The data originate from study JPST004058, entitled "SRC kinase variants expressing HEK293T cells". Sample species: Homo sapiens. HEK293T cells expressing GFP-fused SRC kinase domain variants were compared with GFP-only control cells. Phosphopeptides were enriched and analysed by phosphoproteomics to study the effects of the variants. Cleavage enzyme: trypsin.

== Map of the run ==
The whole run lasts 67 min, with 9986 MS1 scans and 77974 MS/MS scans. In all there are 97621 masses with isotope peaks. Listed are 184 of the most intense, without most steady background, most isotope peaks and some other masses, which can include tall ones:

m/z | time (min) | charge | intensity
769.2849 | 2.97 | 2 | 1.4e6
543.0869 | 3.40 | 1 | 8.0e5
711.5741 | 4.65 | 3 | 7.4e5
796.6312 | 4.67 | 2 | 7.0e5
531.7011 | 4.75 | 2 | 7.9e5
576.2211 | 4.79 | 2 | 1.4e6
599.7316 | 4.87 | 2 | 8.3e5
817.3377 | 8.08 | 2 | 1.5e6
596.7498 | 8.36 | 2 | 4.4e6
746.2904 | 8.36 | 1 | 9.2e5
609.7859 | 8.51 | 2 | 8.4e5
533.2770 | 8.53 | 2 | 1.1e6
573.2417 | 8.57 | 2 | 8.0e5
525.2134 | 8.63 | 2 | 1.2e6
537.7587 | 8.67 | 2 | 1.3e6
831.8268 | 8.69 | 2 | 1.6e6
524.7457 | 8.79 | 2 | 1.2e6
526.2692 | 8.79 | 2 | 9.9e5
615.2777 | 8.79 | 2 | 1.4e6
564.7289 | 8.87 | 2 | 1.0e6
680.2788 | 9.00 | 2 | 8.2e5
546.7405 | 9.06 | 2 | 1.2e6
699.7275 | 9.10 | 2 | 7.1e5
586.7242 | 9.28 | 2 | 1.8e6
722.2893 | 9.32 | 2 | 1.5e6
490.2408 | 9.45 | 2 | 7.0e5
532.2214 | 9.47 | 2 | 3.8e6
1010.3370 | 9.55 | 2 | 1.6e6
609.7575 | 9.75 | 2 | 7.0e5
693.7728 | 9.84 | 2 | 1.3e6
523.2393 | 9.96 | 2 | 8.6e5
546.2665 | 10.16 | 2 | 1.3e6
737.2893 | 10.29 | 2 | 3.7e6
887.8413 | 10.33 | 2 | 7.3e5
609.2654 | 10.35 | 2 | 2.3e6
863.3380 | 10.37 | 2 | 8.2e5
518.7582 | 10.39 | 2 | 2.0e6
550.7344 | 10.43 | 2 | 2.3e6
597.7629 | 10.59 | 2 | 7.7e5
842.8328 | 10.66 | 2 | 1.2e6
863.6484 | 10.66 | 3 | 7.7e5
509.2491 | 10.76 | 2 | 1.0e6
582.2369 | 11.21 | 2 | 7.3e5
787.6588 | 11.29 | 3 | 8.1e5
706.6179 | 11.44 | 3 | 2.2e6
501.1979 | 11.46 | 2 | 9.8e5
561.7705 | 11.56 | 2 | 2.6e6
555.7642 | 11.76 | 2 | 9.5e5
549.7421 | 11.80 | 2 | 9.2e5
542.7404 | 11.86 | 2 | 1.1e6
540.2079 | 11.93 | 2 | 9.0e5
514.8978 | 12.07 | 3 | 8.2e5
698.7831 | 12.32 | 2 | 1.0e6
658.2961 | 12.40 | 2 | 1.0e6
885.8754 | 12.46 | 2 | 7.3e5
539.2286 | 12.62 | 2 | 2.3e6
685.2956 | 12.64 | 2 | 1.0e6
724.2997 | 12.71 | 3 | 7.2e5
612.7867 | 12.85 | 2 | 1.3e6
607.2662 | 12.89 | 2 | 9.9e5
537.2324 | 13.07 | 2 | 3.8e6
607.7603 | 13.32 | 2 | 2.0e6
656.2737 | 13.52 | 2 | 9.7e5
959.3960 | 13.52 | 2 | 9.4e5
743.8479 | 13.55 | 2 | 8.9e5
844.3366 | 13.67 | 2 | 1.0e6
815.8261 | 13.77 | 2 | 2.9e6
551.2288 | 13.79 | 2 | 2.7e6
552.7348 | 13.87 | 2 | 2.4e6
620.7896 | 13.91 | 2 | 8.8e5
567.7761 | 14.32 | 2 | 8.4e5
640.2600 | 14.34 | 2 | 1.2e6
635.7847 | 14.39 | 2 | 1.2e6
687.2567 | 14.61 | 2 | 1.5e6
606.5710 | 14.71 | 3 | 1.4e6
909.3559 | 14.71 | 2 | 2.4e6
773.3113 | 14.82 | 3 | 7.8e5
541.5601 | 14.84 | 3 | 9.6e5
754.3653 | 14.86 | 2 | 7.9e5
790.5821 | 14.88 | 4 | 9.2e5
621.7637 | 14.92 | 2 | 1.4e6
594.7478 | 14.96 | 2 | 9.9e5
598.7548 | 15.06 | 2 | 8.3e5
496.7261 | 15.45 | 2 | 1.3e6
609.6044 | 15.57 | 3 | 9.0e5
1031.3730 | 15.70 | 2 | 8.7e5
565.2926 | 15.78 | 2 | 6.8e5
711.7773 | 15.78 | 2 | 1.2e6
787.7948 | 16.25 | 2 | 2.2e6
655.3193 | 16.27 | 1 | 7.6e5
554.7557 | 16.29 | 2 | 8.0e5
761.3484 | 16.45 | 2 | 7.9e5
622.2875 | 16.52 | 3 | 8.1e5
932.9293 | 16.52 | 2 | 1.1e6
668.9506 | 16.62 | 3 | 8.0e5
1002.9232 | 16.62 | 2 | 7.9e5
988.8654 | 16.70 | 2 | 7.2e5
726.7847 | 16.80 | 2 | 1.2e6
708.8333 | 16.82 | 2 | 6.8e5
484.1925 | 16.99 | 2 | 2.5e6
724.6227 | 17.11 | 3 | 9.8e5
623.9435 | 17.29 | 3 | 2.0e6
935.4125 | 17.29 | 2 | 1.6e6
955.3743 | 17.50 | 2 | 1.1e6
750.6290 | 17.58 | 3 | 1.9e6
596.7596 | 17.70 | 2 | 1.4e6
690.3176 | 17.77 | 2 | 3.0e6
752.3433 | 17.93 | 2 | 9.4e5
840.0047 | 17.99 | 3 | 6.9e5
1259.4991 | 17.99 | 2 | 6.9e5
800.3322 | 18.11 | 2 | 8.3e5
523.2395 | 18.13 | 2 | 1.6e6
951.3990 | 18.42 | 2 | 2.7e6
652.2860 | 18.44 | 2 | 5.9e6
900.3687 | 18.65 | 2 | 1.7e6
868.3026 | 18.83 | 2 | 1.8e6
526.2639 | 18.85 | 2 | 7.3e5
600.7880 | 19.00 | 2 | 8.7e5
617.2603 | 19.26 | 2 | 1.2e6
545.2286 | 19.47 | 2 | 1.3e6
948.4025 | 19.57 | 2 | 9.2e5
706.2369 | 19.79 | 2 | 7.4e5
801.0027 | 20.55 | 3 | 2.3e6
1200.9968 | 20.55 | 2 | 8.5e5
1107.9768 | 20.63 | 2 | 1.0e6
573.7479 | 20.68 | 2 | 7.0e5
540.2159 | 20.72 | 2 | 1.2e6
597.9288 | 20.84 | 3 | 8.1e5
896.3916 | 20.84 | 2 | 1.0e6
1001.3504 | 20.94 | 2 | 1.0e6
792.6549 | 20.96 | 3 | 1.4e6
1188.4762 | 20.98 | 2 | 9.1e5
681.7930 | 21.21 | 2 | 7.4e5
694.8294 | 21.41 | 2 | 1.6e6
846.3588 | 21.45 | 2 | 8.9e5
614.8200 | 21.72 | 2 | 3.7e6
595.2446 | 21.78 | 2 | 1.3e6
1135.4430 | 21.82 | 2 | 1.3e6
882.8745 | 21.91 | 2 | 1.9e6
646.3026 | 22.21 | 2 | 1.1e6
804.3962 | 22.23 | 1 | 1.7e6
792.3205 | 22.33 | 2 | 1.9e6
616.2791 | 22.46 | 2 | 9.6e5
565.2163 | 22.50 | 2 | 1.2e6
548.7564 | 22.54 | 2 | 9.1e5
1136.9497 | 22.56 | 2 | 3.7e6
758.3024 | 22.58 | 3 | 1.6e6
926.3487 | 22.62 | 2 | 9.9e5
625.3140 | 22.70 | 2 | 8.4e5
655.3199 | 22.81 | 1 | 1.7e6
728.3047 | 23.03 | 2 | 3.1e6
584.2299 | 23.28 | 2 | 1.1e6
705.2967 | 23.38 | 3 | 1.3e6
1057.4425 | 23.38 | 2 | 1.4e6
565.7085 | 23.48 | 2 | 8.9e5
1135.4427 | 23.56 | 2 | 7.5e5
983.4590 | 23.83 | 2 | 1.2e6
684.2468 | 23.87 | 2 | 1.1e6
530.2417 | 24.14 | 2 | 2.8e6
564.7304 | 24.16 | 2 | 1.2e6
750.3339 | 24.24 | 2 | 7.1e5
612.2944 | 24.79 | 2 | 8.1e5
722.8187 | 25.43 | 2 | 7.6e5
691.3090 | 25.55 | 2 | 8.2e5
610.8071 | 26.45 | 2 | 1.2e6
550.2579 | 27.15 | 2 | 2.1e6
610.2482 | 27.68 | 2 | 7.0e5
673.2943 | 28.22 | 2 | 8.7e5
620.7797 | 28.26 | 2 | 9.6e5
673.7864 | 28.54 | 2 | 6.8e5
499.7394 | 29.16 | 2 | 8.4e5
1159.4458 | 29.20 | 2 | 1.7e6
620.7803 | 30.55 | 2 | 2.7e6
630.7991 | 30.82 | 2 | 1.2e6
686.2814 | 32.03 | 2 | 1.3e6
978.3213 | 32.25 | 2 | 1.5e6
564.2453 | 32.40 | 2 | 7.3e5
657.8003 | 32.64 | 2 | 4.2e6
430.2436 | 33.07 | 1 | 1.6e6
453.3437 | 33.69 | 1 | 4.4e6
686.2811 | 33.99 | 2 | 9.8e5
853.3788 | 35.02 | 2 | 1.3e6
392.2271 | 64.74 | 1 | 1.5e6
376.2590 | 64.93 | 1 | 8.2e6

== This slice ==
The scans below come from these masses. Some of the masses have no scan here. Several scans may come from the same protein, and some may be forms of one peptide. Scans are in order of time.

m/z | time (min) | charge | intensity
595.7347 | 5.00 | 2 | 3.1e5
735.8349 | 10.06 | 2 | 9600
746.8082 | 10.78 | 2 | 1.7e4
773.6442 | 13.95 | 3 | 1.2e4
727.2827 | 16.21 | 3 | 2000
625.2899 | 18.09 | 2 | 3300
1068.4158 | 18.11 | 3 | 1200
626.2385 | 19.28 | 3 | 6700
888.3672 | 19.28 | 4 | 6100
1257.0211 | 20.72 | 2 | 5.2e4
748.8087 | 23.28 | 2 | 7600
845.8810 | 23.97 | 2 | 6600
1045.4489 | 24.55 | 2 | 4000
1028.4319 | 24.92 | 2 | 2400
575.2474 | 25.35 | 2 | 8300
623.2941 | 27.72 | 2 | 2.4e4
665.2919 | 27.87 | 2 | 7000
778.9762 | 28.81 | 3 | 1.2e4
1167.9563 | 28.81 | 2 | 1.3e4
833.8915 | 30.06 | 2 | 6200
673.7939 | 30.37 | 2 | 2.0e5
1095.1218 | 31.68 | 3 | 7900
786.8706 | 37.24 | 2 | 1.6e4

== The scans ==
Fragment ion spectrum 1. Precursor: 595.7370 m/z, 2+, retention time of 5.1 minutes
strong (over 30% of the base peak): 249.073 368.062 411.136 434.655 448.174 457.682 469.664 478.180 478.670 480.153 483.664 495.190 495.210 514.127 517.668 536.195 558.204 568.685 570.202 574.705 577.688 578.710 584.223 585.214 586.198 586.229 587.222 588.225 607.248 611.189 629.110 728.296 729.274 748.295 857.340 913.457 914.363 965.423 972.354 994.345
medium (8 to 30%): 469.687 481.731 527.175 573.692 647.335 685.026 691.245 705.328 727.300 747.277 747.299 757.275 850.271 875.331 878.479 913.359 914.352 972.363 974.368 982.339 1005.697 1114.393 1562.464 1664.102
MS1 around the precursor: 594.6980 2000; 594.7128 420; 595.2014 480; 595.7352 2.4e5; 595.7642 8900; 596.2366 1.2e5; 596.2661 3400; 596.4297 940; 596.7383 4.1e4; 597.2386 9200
Sequences that fit:
#1 SNNQYY[Phospho]HGK (prob. 85%)
#2 another sequence or form (prob. 15%)
Source protein: Isoform 5 of Terminal nucleotidyltransferase 4B (TENT4B, Q8NDF8-5) (or a close relative)
Matched peaks: y7++ (495.190) | y4+ (584.223) | prec-NH3++ (587.222) | b5+ (607.248) | y5+ (747.277) | b6+ (850.271) | y6+ (875.331) | y7-NH3+ (972.363)

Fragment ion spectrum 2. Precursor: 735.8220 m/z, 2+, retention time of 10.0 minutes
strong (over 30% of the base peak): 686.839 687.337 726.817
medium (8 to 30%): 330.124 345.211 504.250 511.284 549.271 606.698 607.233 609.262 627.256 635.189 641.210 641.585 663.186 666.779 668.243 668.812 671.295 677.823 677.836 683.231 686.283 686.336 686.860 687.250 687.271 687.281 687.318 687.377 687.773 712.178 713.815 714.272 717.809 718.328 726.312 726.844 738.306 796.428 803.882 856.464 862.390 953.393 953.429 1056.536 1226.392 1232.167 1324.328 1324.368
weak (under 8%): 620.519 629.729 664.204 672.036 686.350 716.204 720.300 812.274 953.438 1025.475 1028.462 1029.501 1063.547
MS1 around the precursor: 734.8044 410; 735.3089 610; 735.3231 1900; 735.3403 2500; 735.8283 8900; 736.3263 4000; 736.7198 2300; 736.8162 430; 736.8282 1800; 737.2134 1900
Sequences that fit:
#1 ESTEASKEPS[Phospho]PTK (prob. 90%)
Source protein: Protein bicaudal D homolog 1 (BICD1, Q96G01)
Matched peaks: y3+ (345.211) | y5-H3PO4+ (511.284) | y5+ (609.262) | y12++ (671.295) | prec-H3PO4++ (686.839) | y6-H2O+ (720.300) | prec-H2O++ (726.817) | y6+ (738.306) | b8+ (862.390) | y8+ (953.438) | b10-H3PO4+ (1028.462)

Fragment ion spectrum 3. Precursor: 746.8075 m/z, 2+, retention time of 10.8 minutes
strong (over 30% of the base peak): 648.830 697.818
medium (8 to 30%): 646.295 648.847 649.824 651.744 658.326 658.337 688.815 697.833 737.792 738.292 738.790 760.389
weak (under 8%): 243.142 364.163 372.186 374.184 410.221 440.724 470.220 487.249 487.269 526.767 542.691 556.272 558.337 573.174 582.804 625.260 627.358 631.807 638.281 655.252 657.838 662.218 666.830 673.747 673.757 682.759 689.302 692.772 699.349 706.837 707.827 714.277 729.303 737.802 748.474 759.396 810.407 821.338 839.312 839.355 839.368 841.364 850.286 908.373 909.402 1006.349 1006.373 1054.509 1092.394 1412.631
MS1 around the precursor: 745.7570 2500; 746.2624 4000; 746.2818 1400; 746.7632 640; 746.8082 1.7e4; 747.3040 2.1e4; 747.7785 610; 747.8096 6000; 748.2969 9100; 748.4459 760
Sequences that fit:
#1 MLRRS[Phospho]DS[Phospho]PENK (prob. 90%)
Source protein: WW domain-containing adapter protein with coiled-coil (WAC, Q9BTA9)
Matched peaks: y2-H2O+ (243.142) | y3-H2O+ (372.186) | y4-NH3+ (470.220) | y4+ (487.249) | y5-H3PO4+ (556.272) | b10++ (673.747) | prec-H3PO4++ (697.818) | prec-H2O++ (737.802) | prec-NH3++ (738.292) | prec-NH3++ M+1 (738.790) | b6-H2O+ (821.338) | b6+ (839.355) | b7-H3PO4+ (908.373) | b7+ (1006.349)

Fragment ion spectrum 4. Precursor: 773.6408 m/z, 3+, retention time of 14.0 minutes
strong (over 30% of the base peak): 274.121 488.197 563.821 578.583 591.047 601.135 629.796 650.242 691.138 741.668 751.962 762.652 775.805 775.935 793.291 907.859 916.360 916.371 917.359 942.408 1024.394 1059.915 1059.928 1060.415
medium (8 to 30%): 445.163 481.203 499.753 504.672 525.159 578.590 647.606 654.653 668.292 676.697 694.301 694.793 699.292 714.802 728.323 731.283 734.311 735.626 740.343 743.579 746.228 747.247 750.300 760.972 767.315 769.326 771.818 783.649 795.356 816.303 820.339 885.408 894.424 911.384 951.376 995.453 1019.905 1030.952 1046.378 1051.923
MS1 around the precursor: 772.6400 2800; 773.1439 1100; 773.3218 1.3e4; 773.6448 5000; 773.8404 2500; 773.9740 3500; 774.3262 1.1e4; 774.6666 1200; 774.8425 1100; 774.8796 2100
Sequences that fit:
#1 AEAESPGGASESDQDGGHES[Phospho]PPK (prob. 55%)
#2 another sequence or form (prob. 45%)
Source protein: Paraneoplastic antigen-like protein 8A (PNMA8A, Q86V59), if the peptide is right
Matched peaks: b5+ (488.197) | b8+ (699.292) | y18++ (916.360) | y20++ (1024.394) | y21++ (1059.915) | y21++ M+1 (1060.415)

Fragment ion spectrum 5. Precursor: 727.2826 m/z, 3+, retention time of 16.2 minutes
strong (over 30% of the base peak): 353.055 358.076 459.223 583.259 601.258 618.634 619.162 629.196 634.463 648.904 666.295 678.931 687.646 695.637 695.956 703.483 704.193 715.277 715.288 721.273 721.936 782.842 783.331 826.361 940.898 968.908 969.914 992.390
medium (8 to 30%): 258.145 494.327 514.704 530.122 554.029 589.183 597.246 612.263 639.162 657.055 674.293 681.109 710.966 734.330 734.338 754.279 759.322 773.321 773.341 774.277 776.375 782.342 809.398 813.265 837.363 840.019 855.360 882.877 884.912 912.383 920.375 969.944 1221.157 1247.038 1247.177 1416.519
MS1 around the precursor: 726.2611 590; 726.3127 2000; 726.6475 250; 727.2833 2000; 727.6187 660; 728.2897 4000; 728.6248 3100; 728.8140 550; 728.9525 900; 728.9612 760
Sequences that fit:
#1 Y[Phospho]GDGGSSFQSTTGHC[Carbamidomethyl]VHM[Oxidation]R (prob. 90%)
Source protein: Heterogeneous nuclear ribonucleoprotein H2 (HNRNPH2, P55795)
Matched peaks: b5+ (530.122) | y10++ (601.258) | b7+ (704.193) | prec-H2O+++ (721.273) | y13-H2O++ (773.341) | y13++ (782.342) | y13++ M+1 (782.842) | y6+ (855.360) | y16++ (882.877) | y7+ (912.383) | y18++ (968.908)

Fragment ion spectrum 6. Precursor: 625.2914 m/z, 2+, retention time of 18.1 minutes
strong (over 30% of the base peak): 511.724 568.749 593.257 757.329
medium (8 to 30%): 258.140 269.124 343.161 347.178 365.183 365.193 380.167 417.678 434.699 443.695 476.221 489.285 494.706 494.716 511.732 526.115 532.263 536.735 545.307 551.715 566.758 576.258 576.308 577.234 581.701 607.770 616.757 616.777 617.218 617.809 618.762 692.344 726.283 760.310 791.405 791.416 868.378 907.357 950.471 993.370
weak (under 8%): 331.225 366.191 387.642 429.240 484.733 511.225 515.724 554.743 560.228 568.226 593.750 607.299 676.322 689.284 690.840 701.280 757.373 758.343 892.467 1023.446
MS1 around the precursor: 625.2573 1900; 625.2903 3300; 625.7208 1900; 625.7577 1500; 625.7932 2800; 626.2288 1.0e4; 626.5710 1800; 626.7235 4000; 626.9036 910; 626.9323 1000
Sequences that fit:
#1 INHQPY[Phospho]LER (prob. 98%)
Source protein: Probable ATP-dependent RNA helicase DDX17 (DDX17, Q92841)
Matched peaks: b3-H2O+ (347.178) | b3+ (365.193) | int(NHQ) (380.167) | b4-NH3+ (476.221) | y7++ (511.724) | y8-NH3++ (560.228) | y8++ (568.749) | prec-H3PO4++ (576.308) | prec-NH3++ (616.777) | y5+ (757.329)

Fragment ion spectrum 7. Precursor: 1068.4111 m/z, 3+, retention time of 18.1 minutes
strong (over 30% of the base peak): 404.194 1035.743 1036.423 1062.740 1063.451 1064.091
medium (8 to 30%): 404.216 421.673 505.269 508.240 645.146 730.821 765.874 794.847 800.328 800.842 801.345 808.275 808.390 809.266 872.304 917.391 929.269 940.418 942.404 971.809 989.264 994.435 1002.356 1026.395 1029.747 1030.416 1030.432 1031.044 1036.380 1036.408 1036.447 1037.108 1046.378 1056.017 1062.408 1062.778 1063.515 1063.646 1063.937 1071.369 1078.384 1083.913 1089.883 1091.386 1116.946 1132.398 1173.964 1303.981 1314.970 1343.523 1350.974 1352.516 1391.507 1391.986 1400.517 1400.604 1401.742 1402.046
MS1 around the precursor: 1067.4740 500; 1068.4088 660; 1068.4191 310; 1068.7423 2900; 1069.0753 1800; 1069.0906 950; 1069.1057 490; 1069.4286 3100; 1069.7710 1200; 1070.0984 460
Sequences that fit:
#1 HSSNSSSGPVSSSSATQSS[Phospho]SSDVDS[Phospho]DATPC[Carbamidomethyl]K (prob. 10%)
#2 HSSNSSSGPVSSSSATQSSS[Phospho]SDVDS[Phospho]DATPC[Carbamidomethyl]K (prob. 5%)
#3 HSSNSSSGPVSSSSATQSSSS[Phospho]DVDS[Phospho]DATPC[Carbamidomethyl]K (prob. 5%)
#4 HSSNSSSGPVSSSSATQS[Phospho]SSSDVDS[Phospho]DATPC[Carbamidomethyl]K (prob. 5%)
#5 another sequence or form (prob. 75%)
Too few site-determining ions to place the modification firmly.
Source protein: Isoform 5 of Terminal nucleotidyltransferase 4B (TENT4B, Q8NDF8-5) (or a close relative), if the peptide is right
Matched peaks for the first candidate: y3+ (404.194) | b16++ (730.821) | b17++ (794.847) | y14++ (808.275) | y15++ (872.304) | b10+ (940.418) | prec-H3PO4+++ (1035.743) | y19-H2O++ (1036.380) | prec-H2O+++ (1062.408) | prec-NH3+++ (1062.740) | y21++ (1132.398) | b28-H2O++ (1391.507) | b28-NH3++ (1391.986) | b28++ (1400.517)

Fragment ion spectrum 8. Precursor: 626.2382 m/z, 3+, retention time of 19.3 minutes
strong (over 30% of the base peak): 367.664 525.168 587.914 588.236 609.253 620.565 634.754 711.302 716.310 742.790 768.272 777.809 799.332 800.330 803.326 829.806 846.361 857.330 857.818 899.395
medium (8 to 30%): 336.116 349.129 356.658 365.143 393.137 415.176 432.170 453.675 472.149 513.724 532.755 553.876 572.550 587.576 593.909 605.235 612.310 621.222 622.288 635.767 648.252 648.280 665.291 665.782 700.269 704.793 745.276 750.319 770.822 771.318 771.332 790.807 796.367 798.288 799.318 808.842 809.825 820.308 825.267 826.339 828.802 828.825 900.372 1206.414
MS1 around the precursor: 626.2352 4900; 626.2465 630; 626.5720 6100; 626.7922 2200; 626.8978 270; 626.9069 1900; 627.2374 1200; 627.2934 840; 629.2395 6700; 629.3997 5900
Sequences that fit:
#1 YGDGGSSFQS[Phospho]TTGHC[Carbamidomethyl]VH (prob. 35%)
#2 YGDGGSS[Phospho]FQSTTGHC[Carbamidomethyl]VH (prob. 25%)
#3 YGDGGSSFQST[Phospho]TGHC[Carbamidomethyl]VH (prob. 10%)
#4 YGDGGS[Phospho]SFQSTTGHC[Carbamidomethyl]VH (prob. 10%)
#5 another sequence or form (prob. 20%)
Too few site-determining ions to place the modification firmly.
Source protein: Heterogeneous nuclear ribonucleoprotein H2 (HNRNPH2, P55795)
Matched peaks for the first candidate: b3+ (336.116) | a4+ (365.143) | b4+ (393.137) | y3+ (415.176) | y5+ (609.253) | prec-NH3+++ (620.565) | y12-H3PO4++ (665.291) | y13++ (742.790) | y15-NH3++ (820.308) | y15++ (828.802) | y16++ (857.330)

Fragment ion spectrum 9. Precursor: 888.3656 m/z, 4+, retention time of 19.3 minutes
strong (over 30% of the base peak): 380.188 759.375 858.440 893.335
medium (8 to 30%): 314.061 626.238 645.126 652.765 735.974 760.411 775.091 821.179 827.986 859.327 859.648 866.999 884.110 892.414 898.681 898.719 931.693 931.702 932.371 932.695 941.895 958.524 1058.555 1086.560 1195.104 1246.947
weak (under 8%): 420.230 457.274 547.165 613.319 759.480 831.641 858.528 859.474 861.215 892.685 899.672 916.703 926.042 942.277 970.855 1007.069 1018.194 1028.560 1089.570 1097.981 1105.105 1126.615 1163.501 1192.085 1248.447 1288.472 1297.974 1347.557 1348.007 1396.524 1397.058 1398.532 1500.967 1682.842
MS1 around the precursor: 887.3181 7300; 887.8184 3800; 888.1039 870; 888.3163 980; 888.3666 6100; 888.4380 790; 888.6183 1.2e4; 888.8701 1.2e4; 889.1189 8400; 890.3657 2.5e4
Sequences that fit:
#1 S[Phospho]SSQRS[Phospho]PS[Phospho]PGPNHTSNSSNASNATVVPQNSSAR (prob. 30%)
#2 another sequence or form (prob. 70%)
Source protein: WW domain-containing adapter protein with coiled-coil (WAC, Q9BTA9), if the peptide is right
Matched peaks: y7++ (380.188) | y12-H2O++ (613.319) | b5+ (626.238) | y7+ (759.375) | b23+++ (831.641) | y8+ (858.440) | prec-NH3++++ (884.110) | y10+ (1058.555) | b23++ (1246.947) | b24-H2O++ (1288.472) | b26-H3PO4++ (1347.557) | b26++ (1396.524)

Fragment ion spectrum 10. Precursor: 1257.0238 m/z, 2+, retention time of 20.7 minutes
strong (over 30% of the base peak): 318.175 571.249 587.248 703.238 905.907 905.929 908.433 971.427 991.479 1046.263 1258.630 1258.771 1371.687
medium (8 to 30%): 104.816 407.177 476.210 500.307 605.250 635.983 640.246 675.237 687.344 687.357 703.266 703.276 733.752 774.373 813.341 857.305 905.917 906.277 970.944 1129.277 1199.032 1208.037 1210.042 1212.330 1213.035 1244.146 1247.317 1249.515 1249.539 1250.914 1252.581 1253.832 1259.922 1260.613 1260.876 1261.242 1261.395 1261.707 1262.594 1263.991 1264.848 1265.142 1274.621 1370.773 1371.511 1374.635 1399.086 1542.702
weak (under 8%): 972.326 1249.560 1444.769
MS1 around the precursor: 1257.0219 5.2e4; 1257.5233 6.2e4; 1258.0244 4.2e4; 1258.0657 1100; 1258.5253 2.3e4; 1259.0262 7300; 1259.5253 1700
Sequences that fit:
#1 T[Phospho]SSFAEPGGGGGGGGGGPGGSASGPGGTGGGK (prob. 35%)
#2 TSS[Phospho]FAEPGGGGGGGGGGPGGSASGPGGTGGGK (prob. 15%)
#3 TS[Phospho]SFAEPGGGGGGGGGGPGGSASGPGGTGGGK (prob. 10%)
#4 another sequence or form (prob. 40%)
Too few site-determining ions to place the modification firmly.
Source protein: Glycogen synthase kinase-3 alpha (GSK3A, P49840), if the peptide is right
Matched peaks for the first candidate: y4+ (318.175) | b5-H3PO4+ (476.210) | b6-H3PO4+ (605.250) | a6+ (675.237) | y9+ (687.344) | b6+ (703.238) | y10+ (774.373) | b8+ (857.305) | y26++ (905.907) | prec-H3PO4++ (1208.037) | y22+ (1542.702)

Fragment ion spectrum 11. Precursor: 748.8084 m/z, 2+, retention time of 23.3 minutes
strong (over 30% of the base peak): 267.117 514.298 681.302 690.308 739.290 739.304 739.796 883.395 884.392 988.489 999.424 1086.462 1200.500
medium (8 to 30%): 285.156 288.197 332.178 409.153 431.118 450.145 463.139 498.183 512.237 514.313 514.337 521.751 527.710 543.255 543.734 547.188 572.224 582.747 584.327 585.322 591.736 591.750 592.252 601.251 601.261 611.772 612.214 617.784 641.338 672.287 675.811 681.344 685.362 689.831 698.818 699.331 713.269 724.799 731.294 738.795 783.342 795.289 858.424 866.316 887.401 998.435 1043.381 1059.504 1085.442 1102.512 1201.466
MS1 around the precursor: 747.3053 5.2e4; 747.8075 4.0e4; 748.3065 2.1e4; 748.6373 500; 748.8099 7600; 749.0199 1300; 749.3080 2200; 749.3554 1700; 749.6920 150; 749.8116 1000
Sequences that fit:
#1 AHSDSNLSAS[Phospho]AAER as its M+1 isotope (prob. 40%)
#2 AHSDSNLS[Phospho]ASAAER as its M+1 isotope (prob. 5%)
#3 AHSDSN[Deamidated]LSAS[Phospho]AAER (prob. 5%)
#4 another sequence or form (prob. 50%)
Source protein: Protein FAM199X (FAM199X, Q6PEV8), if the peptide is right
Matched peaks for the first candidate: prec-H3PO4++ (699.331) | prec-H2O++ (739.304) | prec-NH3++ (739.796) | b9+ (883.395) | y8+ (884.392) | y9+ (998.435) | y11-H3PO4+ (1102.512) | y11+ (1200.500)

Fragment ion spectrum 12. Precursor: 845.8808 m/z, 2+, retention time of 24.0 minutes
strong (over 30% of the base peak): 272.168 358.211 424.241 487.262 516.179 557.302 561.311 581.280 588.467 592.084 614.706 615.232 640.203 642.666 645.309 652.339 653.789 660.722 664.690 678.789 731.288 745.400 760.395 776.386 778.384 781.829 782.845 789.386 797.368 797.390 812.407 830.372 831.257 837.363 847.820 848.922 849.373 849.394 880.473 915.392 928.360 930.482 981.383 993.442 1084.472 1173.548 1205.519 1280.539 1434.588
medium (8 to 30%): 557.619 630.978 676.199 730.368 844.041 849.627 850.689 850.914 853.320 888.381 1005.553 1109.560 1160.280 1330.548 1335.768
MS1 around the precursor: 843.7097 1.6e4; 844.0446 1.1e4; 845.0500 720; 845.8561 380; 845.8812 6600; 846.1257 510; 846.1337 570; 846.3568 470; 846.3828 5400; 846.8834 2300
Sequences that fit:
#1 KQTET[Phospho]EMLYGSAPR (prob. 70%)
#2 KQT[Phospho]ETEMLYGSAPR (prob. 10%)
#3 KQTETEMLY[Phospho]GSAPR (prob. 5%)
Too few site-determining ions to place the modification firmly.
Source protein: Protein regulator of cytokinesis 1 (PRC1, O43663)
Matched peaks for the first candidate: y2+ (272.168) | b3+ (358.211) | y5+ (487.262) | y7-H2O+ (745.400) | y13++ (781.829) | b7-H3PO4+ (830.372) | prec-NH3++ (837.363) | b7+ (928.360) | b11-H2O+ (1330.548) | y12+ (1434.588)

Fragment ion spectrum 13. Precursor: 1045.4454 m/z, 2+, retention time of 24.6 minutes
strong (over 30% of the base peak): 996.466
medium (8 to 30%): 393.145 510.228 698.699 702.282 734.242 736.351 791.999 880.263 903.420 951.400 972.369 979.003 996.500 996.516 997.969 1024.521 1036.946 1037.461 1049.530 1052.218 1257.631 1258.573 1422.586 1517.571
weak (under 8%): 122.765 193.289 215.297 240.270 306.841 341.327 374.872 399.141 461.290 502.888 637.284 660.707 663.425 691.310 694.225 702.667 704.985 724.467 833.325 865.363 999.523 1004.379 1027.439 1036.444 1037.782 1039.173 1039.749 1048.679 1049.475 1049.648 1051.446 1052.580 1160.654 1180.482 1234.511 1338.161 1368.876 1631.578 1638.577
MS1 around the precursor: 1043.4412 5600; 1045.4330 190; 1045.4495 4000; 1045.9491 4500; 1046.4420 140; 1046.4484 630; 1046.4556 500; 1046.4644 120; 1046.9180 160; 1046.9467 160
Sequences that fit:
#1 STPSHGS[Phospho]VSSLNSTGSLS[Phospho]PK (prob. 60%)
#2 STPSHGS[Phospho]VSSLNSTGS[Phospho]LSPK (prob. 10%)
#3 another sequence or form (prob. 30%)
Too few site-determining ions to place the modification firmly.
Source protein: Epidermal growth factor receptor substrate 15-like 1 (EPS15L1, Q9UBC2), if the peptide is right
Matched peaks for the first candidate: b5+ (510.228) | b15-H3PO4++ (691.310) | b7+ (734.242) | b8+ (833.325) | y18++ (951.400) | prec-H3PO4++ (996.466) | prec-H2O++ (1036.444) | prec-NH3++ (1036.946) | b12+ (1234.511) | b14+ (1422.586)

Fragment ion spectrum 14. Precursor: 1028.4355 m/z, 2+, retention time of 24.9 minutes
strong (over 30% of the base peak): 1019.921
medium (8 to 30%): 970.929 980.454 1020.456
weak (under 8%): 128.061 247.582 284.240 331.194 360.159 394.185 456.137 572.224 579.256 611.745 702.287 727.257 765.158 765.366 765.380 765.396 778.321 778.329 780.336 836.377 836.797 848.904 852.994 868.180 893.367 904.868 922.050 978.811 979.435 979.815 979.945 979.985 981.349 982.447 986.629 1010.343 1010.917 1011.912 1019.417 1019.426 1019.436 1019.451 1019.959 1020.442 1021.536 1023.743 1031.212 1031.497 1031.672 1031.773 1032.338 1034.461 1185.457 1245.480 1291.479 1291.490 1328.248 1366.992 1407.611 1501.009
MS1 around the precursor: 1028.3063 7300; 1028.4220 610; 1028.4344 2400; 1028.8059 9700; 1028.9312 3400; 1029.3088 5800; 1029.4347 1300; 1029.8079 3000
Sequences that fit:
#1 QTETEMLY[Phospho]GSAPRT[Phospho]PSK (prob. 50%)
#2 QTETEMLY[Phospho]GSAPRTPS[Phospho]K (prob. 10%)
#3 another sequence or form (prob. 40%)
Too few site-determining ions to place the modification firmly.
Source protein: Protein regulator of cytokinesis 1 (PRC1, O43663), if the peptide is right
Matched peaks for the first candidate: y3+ (331.194) | b5-NH3+ (572.224) | b6-H2O+ (702.287) | y6+ (765.366) | y15-H2O++ (904.868) | prec-H3PO4++ (979.435) | prec-H3PO4++ M+1 (979.945) | y9+ (980.454) | prec-H2O++ (1019.426) | prec-NH3++ (1019.921) | b11+ (1291.490)

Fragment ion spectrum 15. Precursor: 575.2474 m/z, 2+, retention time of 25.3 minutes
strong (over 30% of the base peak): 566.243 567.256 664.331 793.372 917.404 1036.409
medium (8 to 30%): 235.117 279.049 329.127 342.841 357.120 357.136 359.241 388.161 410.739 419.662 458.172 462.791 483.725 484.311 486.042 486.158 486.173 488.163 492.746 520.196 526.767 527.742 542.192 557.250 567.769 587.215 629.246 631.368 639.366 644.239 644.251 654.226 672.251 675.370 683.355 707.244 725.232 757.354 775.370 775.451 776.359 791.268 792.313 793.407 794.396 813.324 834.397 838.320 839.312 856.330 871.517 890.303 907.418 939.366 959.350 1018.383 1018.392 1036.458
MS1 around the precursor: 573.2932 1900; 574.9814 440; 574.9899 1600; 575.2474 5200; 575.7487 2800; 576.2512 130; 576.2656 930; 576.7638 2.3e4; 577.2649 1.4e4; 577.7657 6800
Sequences that fit:
#1 LY[Phospho]EWTTEK (prob. 98%)
Source protein: DNA damage-binding protein 1 (DDB1, Q16531)
Matched peaks: a2+ (329.127) | b2+ (357.120) | a3+ (458.172) | b3+ (486.158) | prec-H2O++ (566.243) | a4+ (644.251) | b4-H2O+ (654.226) | y5+ (664.331) | b4+ (672.251) | y6-H2O+ (775.370) | y6-NH3+ (776.359) | y6+ (793.372) | b6-H2O+ (856.330) | y7-H2O+ (1018.392) | y7+ (1036.409)

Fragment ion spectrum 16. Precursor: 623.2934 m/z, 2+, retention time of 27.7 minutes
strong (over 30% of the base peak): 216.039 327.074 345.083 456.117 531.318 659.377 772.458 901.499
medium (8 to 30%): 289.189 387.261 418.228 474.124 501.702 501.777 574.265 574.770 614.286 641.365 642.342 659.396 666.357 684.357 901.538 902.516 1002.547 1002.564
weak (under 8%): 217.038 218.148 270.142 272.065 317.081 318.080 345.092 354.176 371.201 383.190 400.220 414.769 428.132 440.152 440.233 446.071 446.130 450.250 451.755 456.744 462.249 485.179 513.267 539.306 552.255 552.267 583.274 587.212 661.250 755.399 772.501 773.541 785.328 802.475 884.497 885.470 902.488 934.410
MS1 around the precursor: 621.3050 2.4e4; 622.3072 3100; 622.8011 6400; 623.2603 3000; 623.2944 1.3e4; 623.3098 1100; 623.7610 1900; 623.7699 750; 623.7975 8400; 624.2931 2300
Sequences that fit:
#1 Y[Phospho]TELQLEAAK (prob. 99%)
Source protein: RNA-binding protein 26 (RBM26, Q5T8P6)
Matched peaks: a1+ (216.039) | y2+ (218.148) | y3+ (289.189) | b2-H2O+ (327.074) | b2+ (345.083) | y4-H2O+ (400.220) | y4+ (418.228) | a3+ (446.130) | b3-H2O+ (456.117) | b3+ (474.124) | y9++ (501.777) | y5+ (531.318) | b4+ (587.212) | prec-H2O++ (614.286) | y6-H2O+ (641.365) | y6-NH3+ (642.342) | y6+ (659.377) | y7+ (772.458) | y8+ (901.499) | y9+ (1002.547)

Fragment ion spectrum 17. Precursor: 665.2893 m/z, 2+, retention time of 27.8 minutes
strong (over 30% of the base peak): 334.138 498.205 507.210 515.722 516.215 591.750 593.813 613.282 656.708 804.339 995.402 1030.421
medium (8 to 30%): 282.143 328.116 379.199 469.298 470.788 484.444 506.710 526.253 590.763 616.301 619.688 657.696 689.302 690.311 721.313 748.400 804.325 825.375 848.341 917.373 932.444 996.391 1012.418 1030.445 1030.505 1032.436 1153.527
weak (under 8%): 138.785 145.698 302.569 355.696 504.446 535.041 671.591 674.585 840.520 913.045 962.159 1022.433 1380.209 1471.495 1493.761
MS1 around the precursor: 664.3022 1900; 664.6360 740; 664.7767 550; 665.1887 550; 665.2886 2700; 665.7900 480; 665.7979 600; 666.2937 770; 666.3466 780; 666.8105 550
Sequences that fit:
#1 EGLPEDGTLY[Phospho]R (prob. 80%)
#2 another sequence or form (prob. 20%)
Source protein: General transcription factor 3C polypeptide 2 (GTF3C2, Q8WUA4), if the peptide is right
Matched peaks: b3-H2O+ (282.143) | b4-H2O+ (379.199) | y8-H2O++ (506.710) | y8-NH3++ (507.210) | y8++ (515.722) | b5+ (526.253) | int(PEDGTL) (613.282) | prec-H3PO4++ (616.301) | y5+ (689.302) | y6+ (804.325) | y8-H2O+ (1012.418) | y8+ (1030.421)

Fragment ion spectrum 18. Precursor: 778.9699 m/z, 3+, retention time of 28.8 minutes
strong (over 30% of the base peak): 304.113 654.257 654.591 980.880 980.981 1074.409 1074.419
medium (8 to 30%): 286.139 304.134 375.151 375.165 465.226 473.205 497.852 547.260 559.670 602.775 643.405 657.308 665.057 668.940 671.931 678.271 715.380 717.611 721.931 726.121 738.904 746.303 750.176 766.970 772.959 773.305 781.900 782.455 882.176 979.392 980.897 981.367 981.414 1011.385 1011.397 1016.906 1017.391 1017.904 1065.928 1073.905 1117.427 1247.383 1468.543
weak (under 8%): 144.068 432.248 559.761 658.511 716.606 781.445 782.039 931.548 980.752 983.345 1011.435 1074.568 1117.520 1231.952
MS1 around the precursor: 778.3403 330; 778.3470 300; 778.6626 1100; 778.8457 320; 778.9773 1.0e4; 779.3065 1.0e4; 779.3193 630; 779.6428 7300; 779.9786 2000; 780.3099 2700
Sequences that fit:
#1 TSDAPY[Phospho]DSADDWSEHISSSGK (prob. 85%)
#2 another sequence or form (prob. 15%)
Source protein: WW domain-containing adapter protein with coiled-coil (WAC, Q9BTA9)
Matched peaks: b3+ (304.113) | b4+ (375.151) | y5+ (465.226) | y7+ (715.380) | prec-H3PO4+++ (746.303) | prec-H2O+++ (772.959) | prec-NH3+++ (773.305) | y17++ (980.880) | y19++ (1073.905) | y20++ (1117.427) | y10+ (1117.520)

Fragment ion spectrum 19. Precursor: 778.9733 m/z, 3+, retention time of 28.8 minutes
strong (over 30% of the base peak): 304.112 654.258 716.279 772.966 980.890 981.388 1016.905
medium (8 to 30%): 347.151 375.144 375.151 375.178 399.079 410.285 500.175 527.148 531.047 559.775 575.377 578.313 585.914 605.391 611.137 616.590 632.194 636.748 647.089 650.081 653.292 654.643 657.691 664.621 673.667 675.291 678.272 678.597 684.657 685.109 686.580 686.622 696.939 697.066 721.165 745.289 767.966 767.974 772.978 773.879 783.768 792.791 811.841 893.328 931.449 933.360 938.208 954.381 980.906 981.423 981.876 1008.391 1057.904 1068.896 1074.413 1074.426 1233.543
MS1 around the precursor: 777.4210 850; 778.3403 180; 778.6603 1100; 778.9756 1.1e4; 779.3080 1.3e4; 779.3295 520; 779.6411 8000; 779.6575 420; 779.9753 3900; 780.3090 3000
The same precursor as scan 18 and at about the same time. The peaks in common include that scan's b3+, b4+ and y17++.
Sequences that fit:
#1 TSDAPY[Phospho]DSADDWSEHISSSGK (prob. 55%)
#2 another sequence or form (prob. 45%)
Source protein: WW domain-containing adapter protein with coiled-coil (WAC, Q9BTA9), if the peptide is right
Matched peaks: b3+ (304.112) | b4+ (375.151) | y6+ (578.313) | y19+++ (716.279) | y20+++ (745.289) | prec-H2O+++ (772.966) | y9+ (931.449) | y17++ (980.890) | y17++ M+1 (981.388)

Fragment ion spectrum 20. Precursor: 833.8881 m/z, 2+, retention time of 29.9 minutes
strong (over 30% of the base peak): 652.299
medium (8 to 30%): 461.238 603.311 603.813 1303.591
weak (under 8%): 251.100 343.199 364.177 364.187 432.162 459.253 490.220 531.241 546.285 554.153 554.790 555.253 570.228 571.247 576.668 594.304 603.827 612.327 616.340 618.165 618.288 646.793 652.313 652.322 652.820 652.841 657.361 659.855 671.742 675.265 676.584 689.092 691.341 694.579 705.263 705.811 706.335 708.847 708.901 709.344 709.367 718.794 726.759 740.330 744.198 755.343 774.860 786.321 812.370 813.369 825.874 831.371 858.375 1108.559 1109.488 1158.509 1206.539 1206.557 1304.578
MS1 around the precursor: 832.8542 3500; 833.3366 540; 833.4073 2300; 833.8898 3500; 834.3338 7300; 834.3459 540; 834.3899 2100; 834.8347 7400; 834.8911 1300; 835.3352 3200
Sequences that fit:
#1 SYLPPPEQPSS[Phospho]GSLK (prob. 45%)
#2 SYLPPPEQPSSGS[Phospho]LK (prob. 40%)
#3 another sequence or form (prob. 15%)
Too few site-determining ions to place the modification firmly.
Source protein: RNA-binding protein 26 (RBM26, Q5T8P6)
Matched peaks for the first candidate: b2+ (251.100) | b3+ (364.187) | b4+ (461.238) | y11-H3PO4++ (554.790) | y10++ (555.253) | y5+ (571.247) | y12-H3PO4++ (603.311) | y12-H3PO4++ M+1 (603.813) | y12++ (652.299) | y7-H3PO4+ (657.361) | y13-H3PO4++ (659.855) | y13++ (708.847) | y7+ (755.343) | y11-H3PO4+ (1108.559) | y10+ (1109.488) | y11+ (1206.539) | y12+ (1303.591)

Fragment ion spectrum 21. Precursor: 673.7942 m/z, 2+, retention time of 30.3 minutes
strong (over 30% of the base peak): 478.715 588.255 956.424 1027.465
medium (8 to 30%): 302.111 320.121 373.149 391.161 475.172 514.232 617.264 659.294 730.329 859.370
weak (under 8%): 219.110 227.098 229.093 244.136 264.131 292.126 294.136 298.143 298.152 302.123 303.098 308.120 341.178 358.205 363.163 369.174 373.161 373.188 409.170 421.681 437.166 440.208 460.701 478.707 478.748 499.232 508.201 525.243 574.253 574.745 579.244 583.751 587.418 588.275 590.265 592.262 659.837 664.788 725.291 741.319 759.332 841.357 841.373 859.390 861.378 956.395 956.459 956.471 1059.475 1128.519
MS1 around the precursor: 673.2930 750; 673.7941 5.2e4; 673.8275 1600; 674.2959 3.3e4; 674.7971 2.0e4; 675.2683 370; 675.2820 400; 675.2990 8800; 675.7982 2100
Sequences that fit: no reliable match

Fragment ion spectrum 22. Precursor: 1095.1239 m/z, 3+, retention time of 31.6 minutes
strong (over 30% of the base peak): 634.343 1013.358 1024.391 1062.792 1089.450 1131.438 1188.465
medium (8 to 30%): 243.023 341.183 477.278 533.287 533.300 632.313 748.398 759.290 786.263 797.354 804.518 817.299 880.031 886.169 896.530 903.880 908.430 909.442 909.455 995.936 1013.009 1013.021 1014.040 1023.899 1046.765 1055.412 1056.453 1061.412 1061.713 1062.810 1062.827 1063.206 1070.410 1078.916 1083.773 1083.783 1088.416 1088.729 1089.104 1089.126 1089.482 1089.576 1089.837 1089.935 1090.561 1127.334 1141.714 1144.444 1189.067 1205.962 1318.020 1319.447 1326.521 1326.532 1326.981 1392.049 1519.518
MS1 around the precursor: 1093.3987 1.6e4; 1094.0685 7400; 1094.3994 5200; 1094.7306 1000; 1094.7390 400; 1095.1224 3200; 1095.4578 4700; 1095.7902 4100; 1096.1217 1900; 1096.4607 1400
Sequences that fit: unidentified

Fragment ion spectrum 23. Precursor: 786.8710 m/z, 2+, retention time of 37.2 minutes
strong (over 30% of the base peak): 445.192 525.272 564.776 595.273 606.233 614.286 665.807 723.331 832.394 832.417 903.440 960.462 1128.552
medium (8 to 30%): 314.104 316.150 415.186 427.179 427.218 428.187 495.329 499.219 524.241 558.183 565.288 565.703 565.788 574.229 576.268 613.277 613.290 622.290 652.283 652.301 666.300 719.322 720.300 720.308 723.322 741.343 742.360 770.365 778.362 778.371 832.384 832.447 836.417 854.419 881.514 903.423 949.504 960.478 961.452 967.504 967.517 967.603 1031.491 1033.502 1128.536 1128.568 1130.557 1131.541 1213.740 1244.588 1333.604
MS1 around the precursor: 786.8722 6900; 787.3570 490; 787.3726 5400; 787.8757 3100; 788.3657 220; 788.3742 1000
Sequences that fit:
#1 ELSDPAGAIIY[Phospho]TSR (prob. 99%)
Source protein: Phosphoribosylformylglycinamidine synthase (PFAS, O15067)
Matched peaks: int(LSD) (316.150) | b4-H2O+ (427.179) | b4+ (445.192) | b5-H2O+ (524.241) | y10++ (564.776) | b6-H2O+ (595.273) | y4+ (606.233) | b6+ (613.277) | y11-H2O++ (613.290) | y11++ (622.290) | b7-H2O+ (652.301) | y12++ (665.807) | y5+ (719.322) | b8-H2O+ (723.331) | b8+ (741.343) | prec-NH3++ (778.362) | y6+ (832.394) | b9-H2O+ (836.417) | b9+ (854.419) | y7+ (903.440) | b10-H2O+ (949.504) | y8+ (960.462) | b10+ (967.504) | y9+ (1031.491) | y10+ (1128.552)

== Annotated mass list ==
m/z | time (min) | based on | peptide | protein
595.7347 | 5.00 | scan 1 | SNNQYY[Phospho]HGK | TENT4B (or a close relative)
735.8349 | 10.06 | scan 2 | ESTEASKEPS[Phospho]PTK | BICD1
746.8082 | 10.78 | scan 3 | MLRRS[Phospho]DS[Phospho]PENK | WAC
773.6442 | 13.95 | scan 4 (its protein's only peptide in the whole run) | AEAESPGGASESDQDGGHES[Phospho]PPK (uncertain) | PNMA8A, if the peptide is right (rests on one peptide)
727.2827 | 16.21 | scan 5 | Y[Phospho]GDGGSSFQSTTGHC[Carbamidomethyl]VHM[Oxidation]R | HNRNPH2
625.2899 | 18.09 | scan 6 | INHQPY[Phospho]LER | DDX17
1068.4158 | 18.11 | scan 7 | HSSNSSSGPVSSSSATQSS[Phospho]SSDVDS[Phospho]DATPC[Carbamidomethyl]K (only a guess) | TENT4B (or a close relative), if the peptide is right
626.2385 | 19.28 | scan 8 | YGDGGSSFQS[Phospho]TTGHC[Carbamidomethyl]VH (site uncertain) | HNRNPH2
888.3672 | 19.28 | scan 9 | S[Phospho]SSQRS[Phospho]PS[Phospho]PGPNHTSNSSNASNATVVPQNSSAR (only a guess) | WAC, if the peptide is right
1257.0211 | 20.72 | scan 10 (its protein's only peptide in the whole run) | T[Phospho]SSFAEPGGGGGGGGGGPGGSASGPGGTGGGK (only a guess) | GSK3A, if the peptide is right (rests on one peptide)
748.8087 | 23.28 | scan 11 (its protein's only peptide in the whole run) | AHSDSNLSAS[Phospho]AAER as its M+1 isotope (only a guess) | FAM199X, if the peptide is right (rests on one peptide)
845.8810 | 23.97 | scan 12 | KQTET[Phospho]EMLYGSAPR (site uncertain) | PRC1
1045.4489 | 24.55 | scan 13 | STPSHGS[Phospho]VSSLNSTGSLS[Phospho]PK (uncertain) | EPS15L1, if the peptide is right
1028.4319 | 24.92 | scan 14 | QTETEMLY[Phospho]GSAPRT[Phospho]PSK (only a guess) | PRC1, if the peptide is right
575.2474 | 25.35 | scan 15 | LY[Phospho]EWTTEK | DDB1
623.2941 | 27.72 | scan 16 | Y[Phospho]TELQLEAAK | RBM26
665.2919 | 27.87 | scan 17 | EGLPEDGTLY[Phospho]R (uncertain) | GTF3C2, if the peptide is right
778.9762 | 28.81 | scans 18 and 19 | TSDAPY[Phospho]DSADDWSEHISSSGK | WAC
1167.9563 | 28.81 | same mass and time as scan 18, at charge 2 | TSDAPY[Phospho]DSADDWSEHISSSGK | WAC
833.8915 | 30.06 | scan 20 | SYLPPPEQPSS[Phospho]GSLK (site uncertain) | RBM26
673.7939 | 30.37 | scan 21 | not assigned | -
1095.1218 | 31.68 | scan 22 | not assigned | -
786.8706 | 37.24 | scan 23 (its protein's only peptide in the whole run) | ELSDPAGAIIY[Phospho]TSR | PFAS (rests on one peptide)

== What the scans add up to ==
- Scans 3 and 18: 2 peptides of WW domain-containing adapter protein with coiled-coil (WAC, Q9BTA9). These scans cover residues 58-68 and 124-144 of its 647 residues. Scans 9 and 19 may belong here too.
- Scans 5 and 8: 2 peptides of Heterogeneous nuclear ribonucleoprotein H2 (HNRNPH2, P55795). These scans cover residues 276-294 of its 449 residues.
- Scans 16 and 20: 2 peptides of RNA-binding protein 26 (RBM26, Q5T8P6). These scans cover residues 80-94 and 838-847 of its 1007 residues.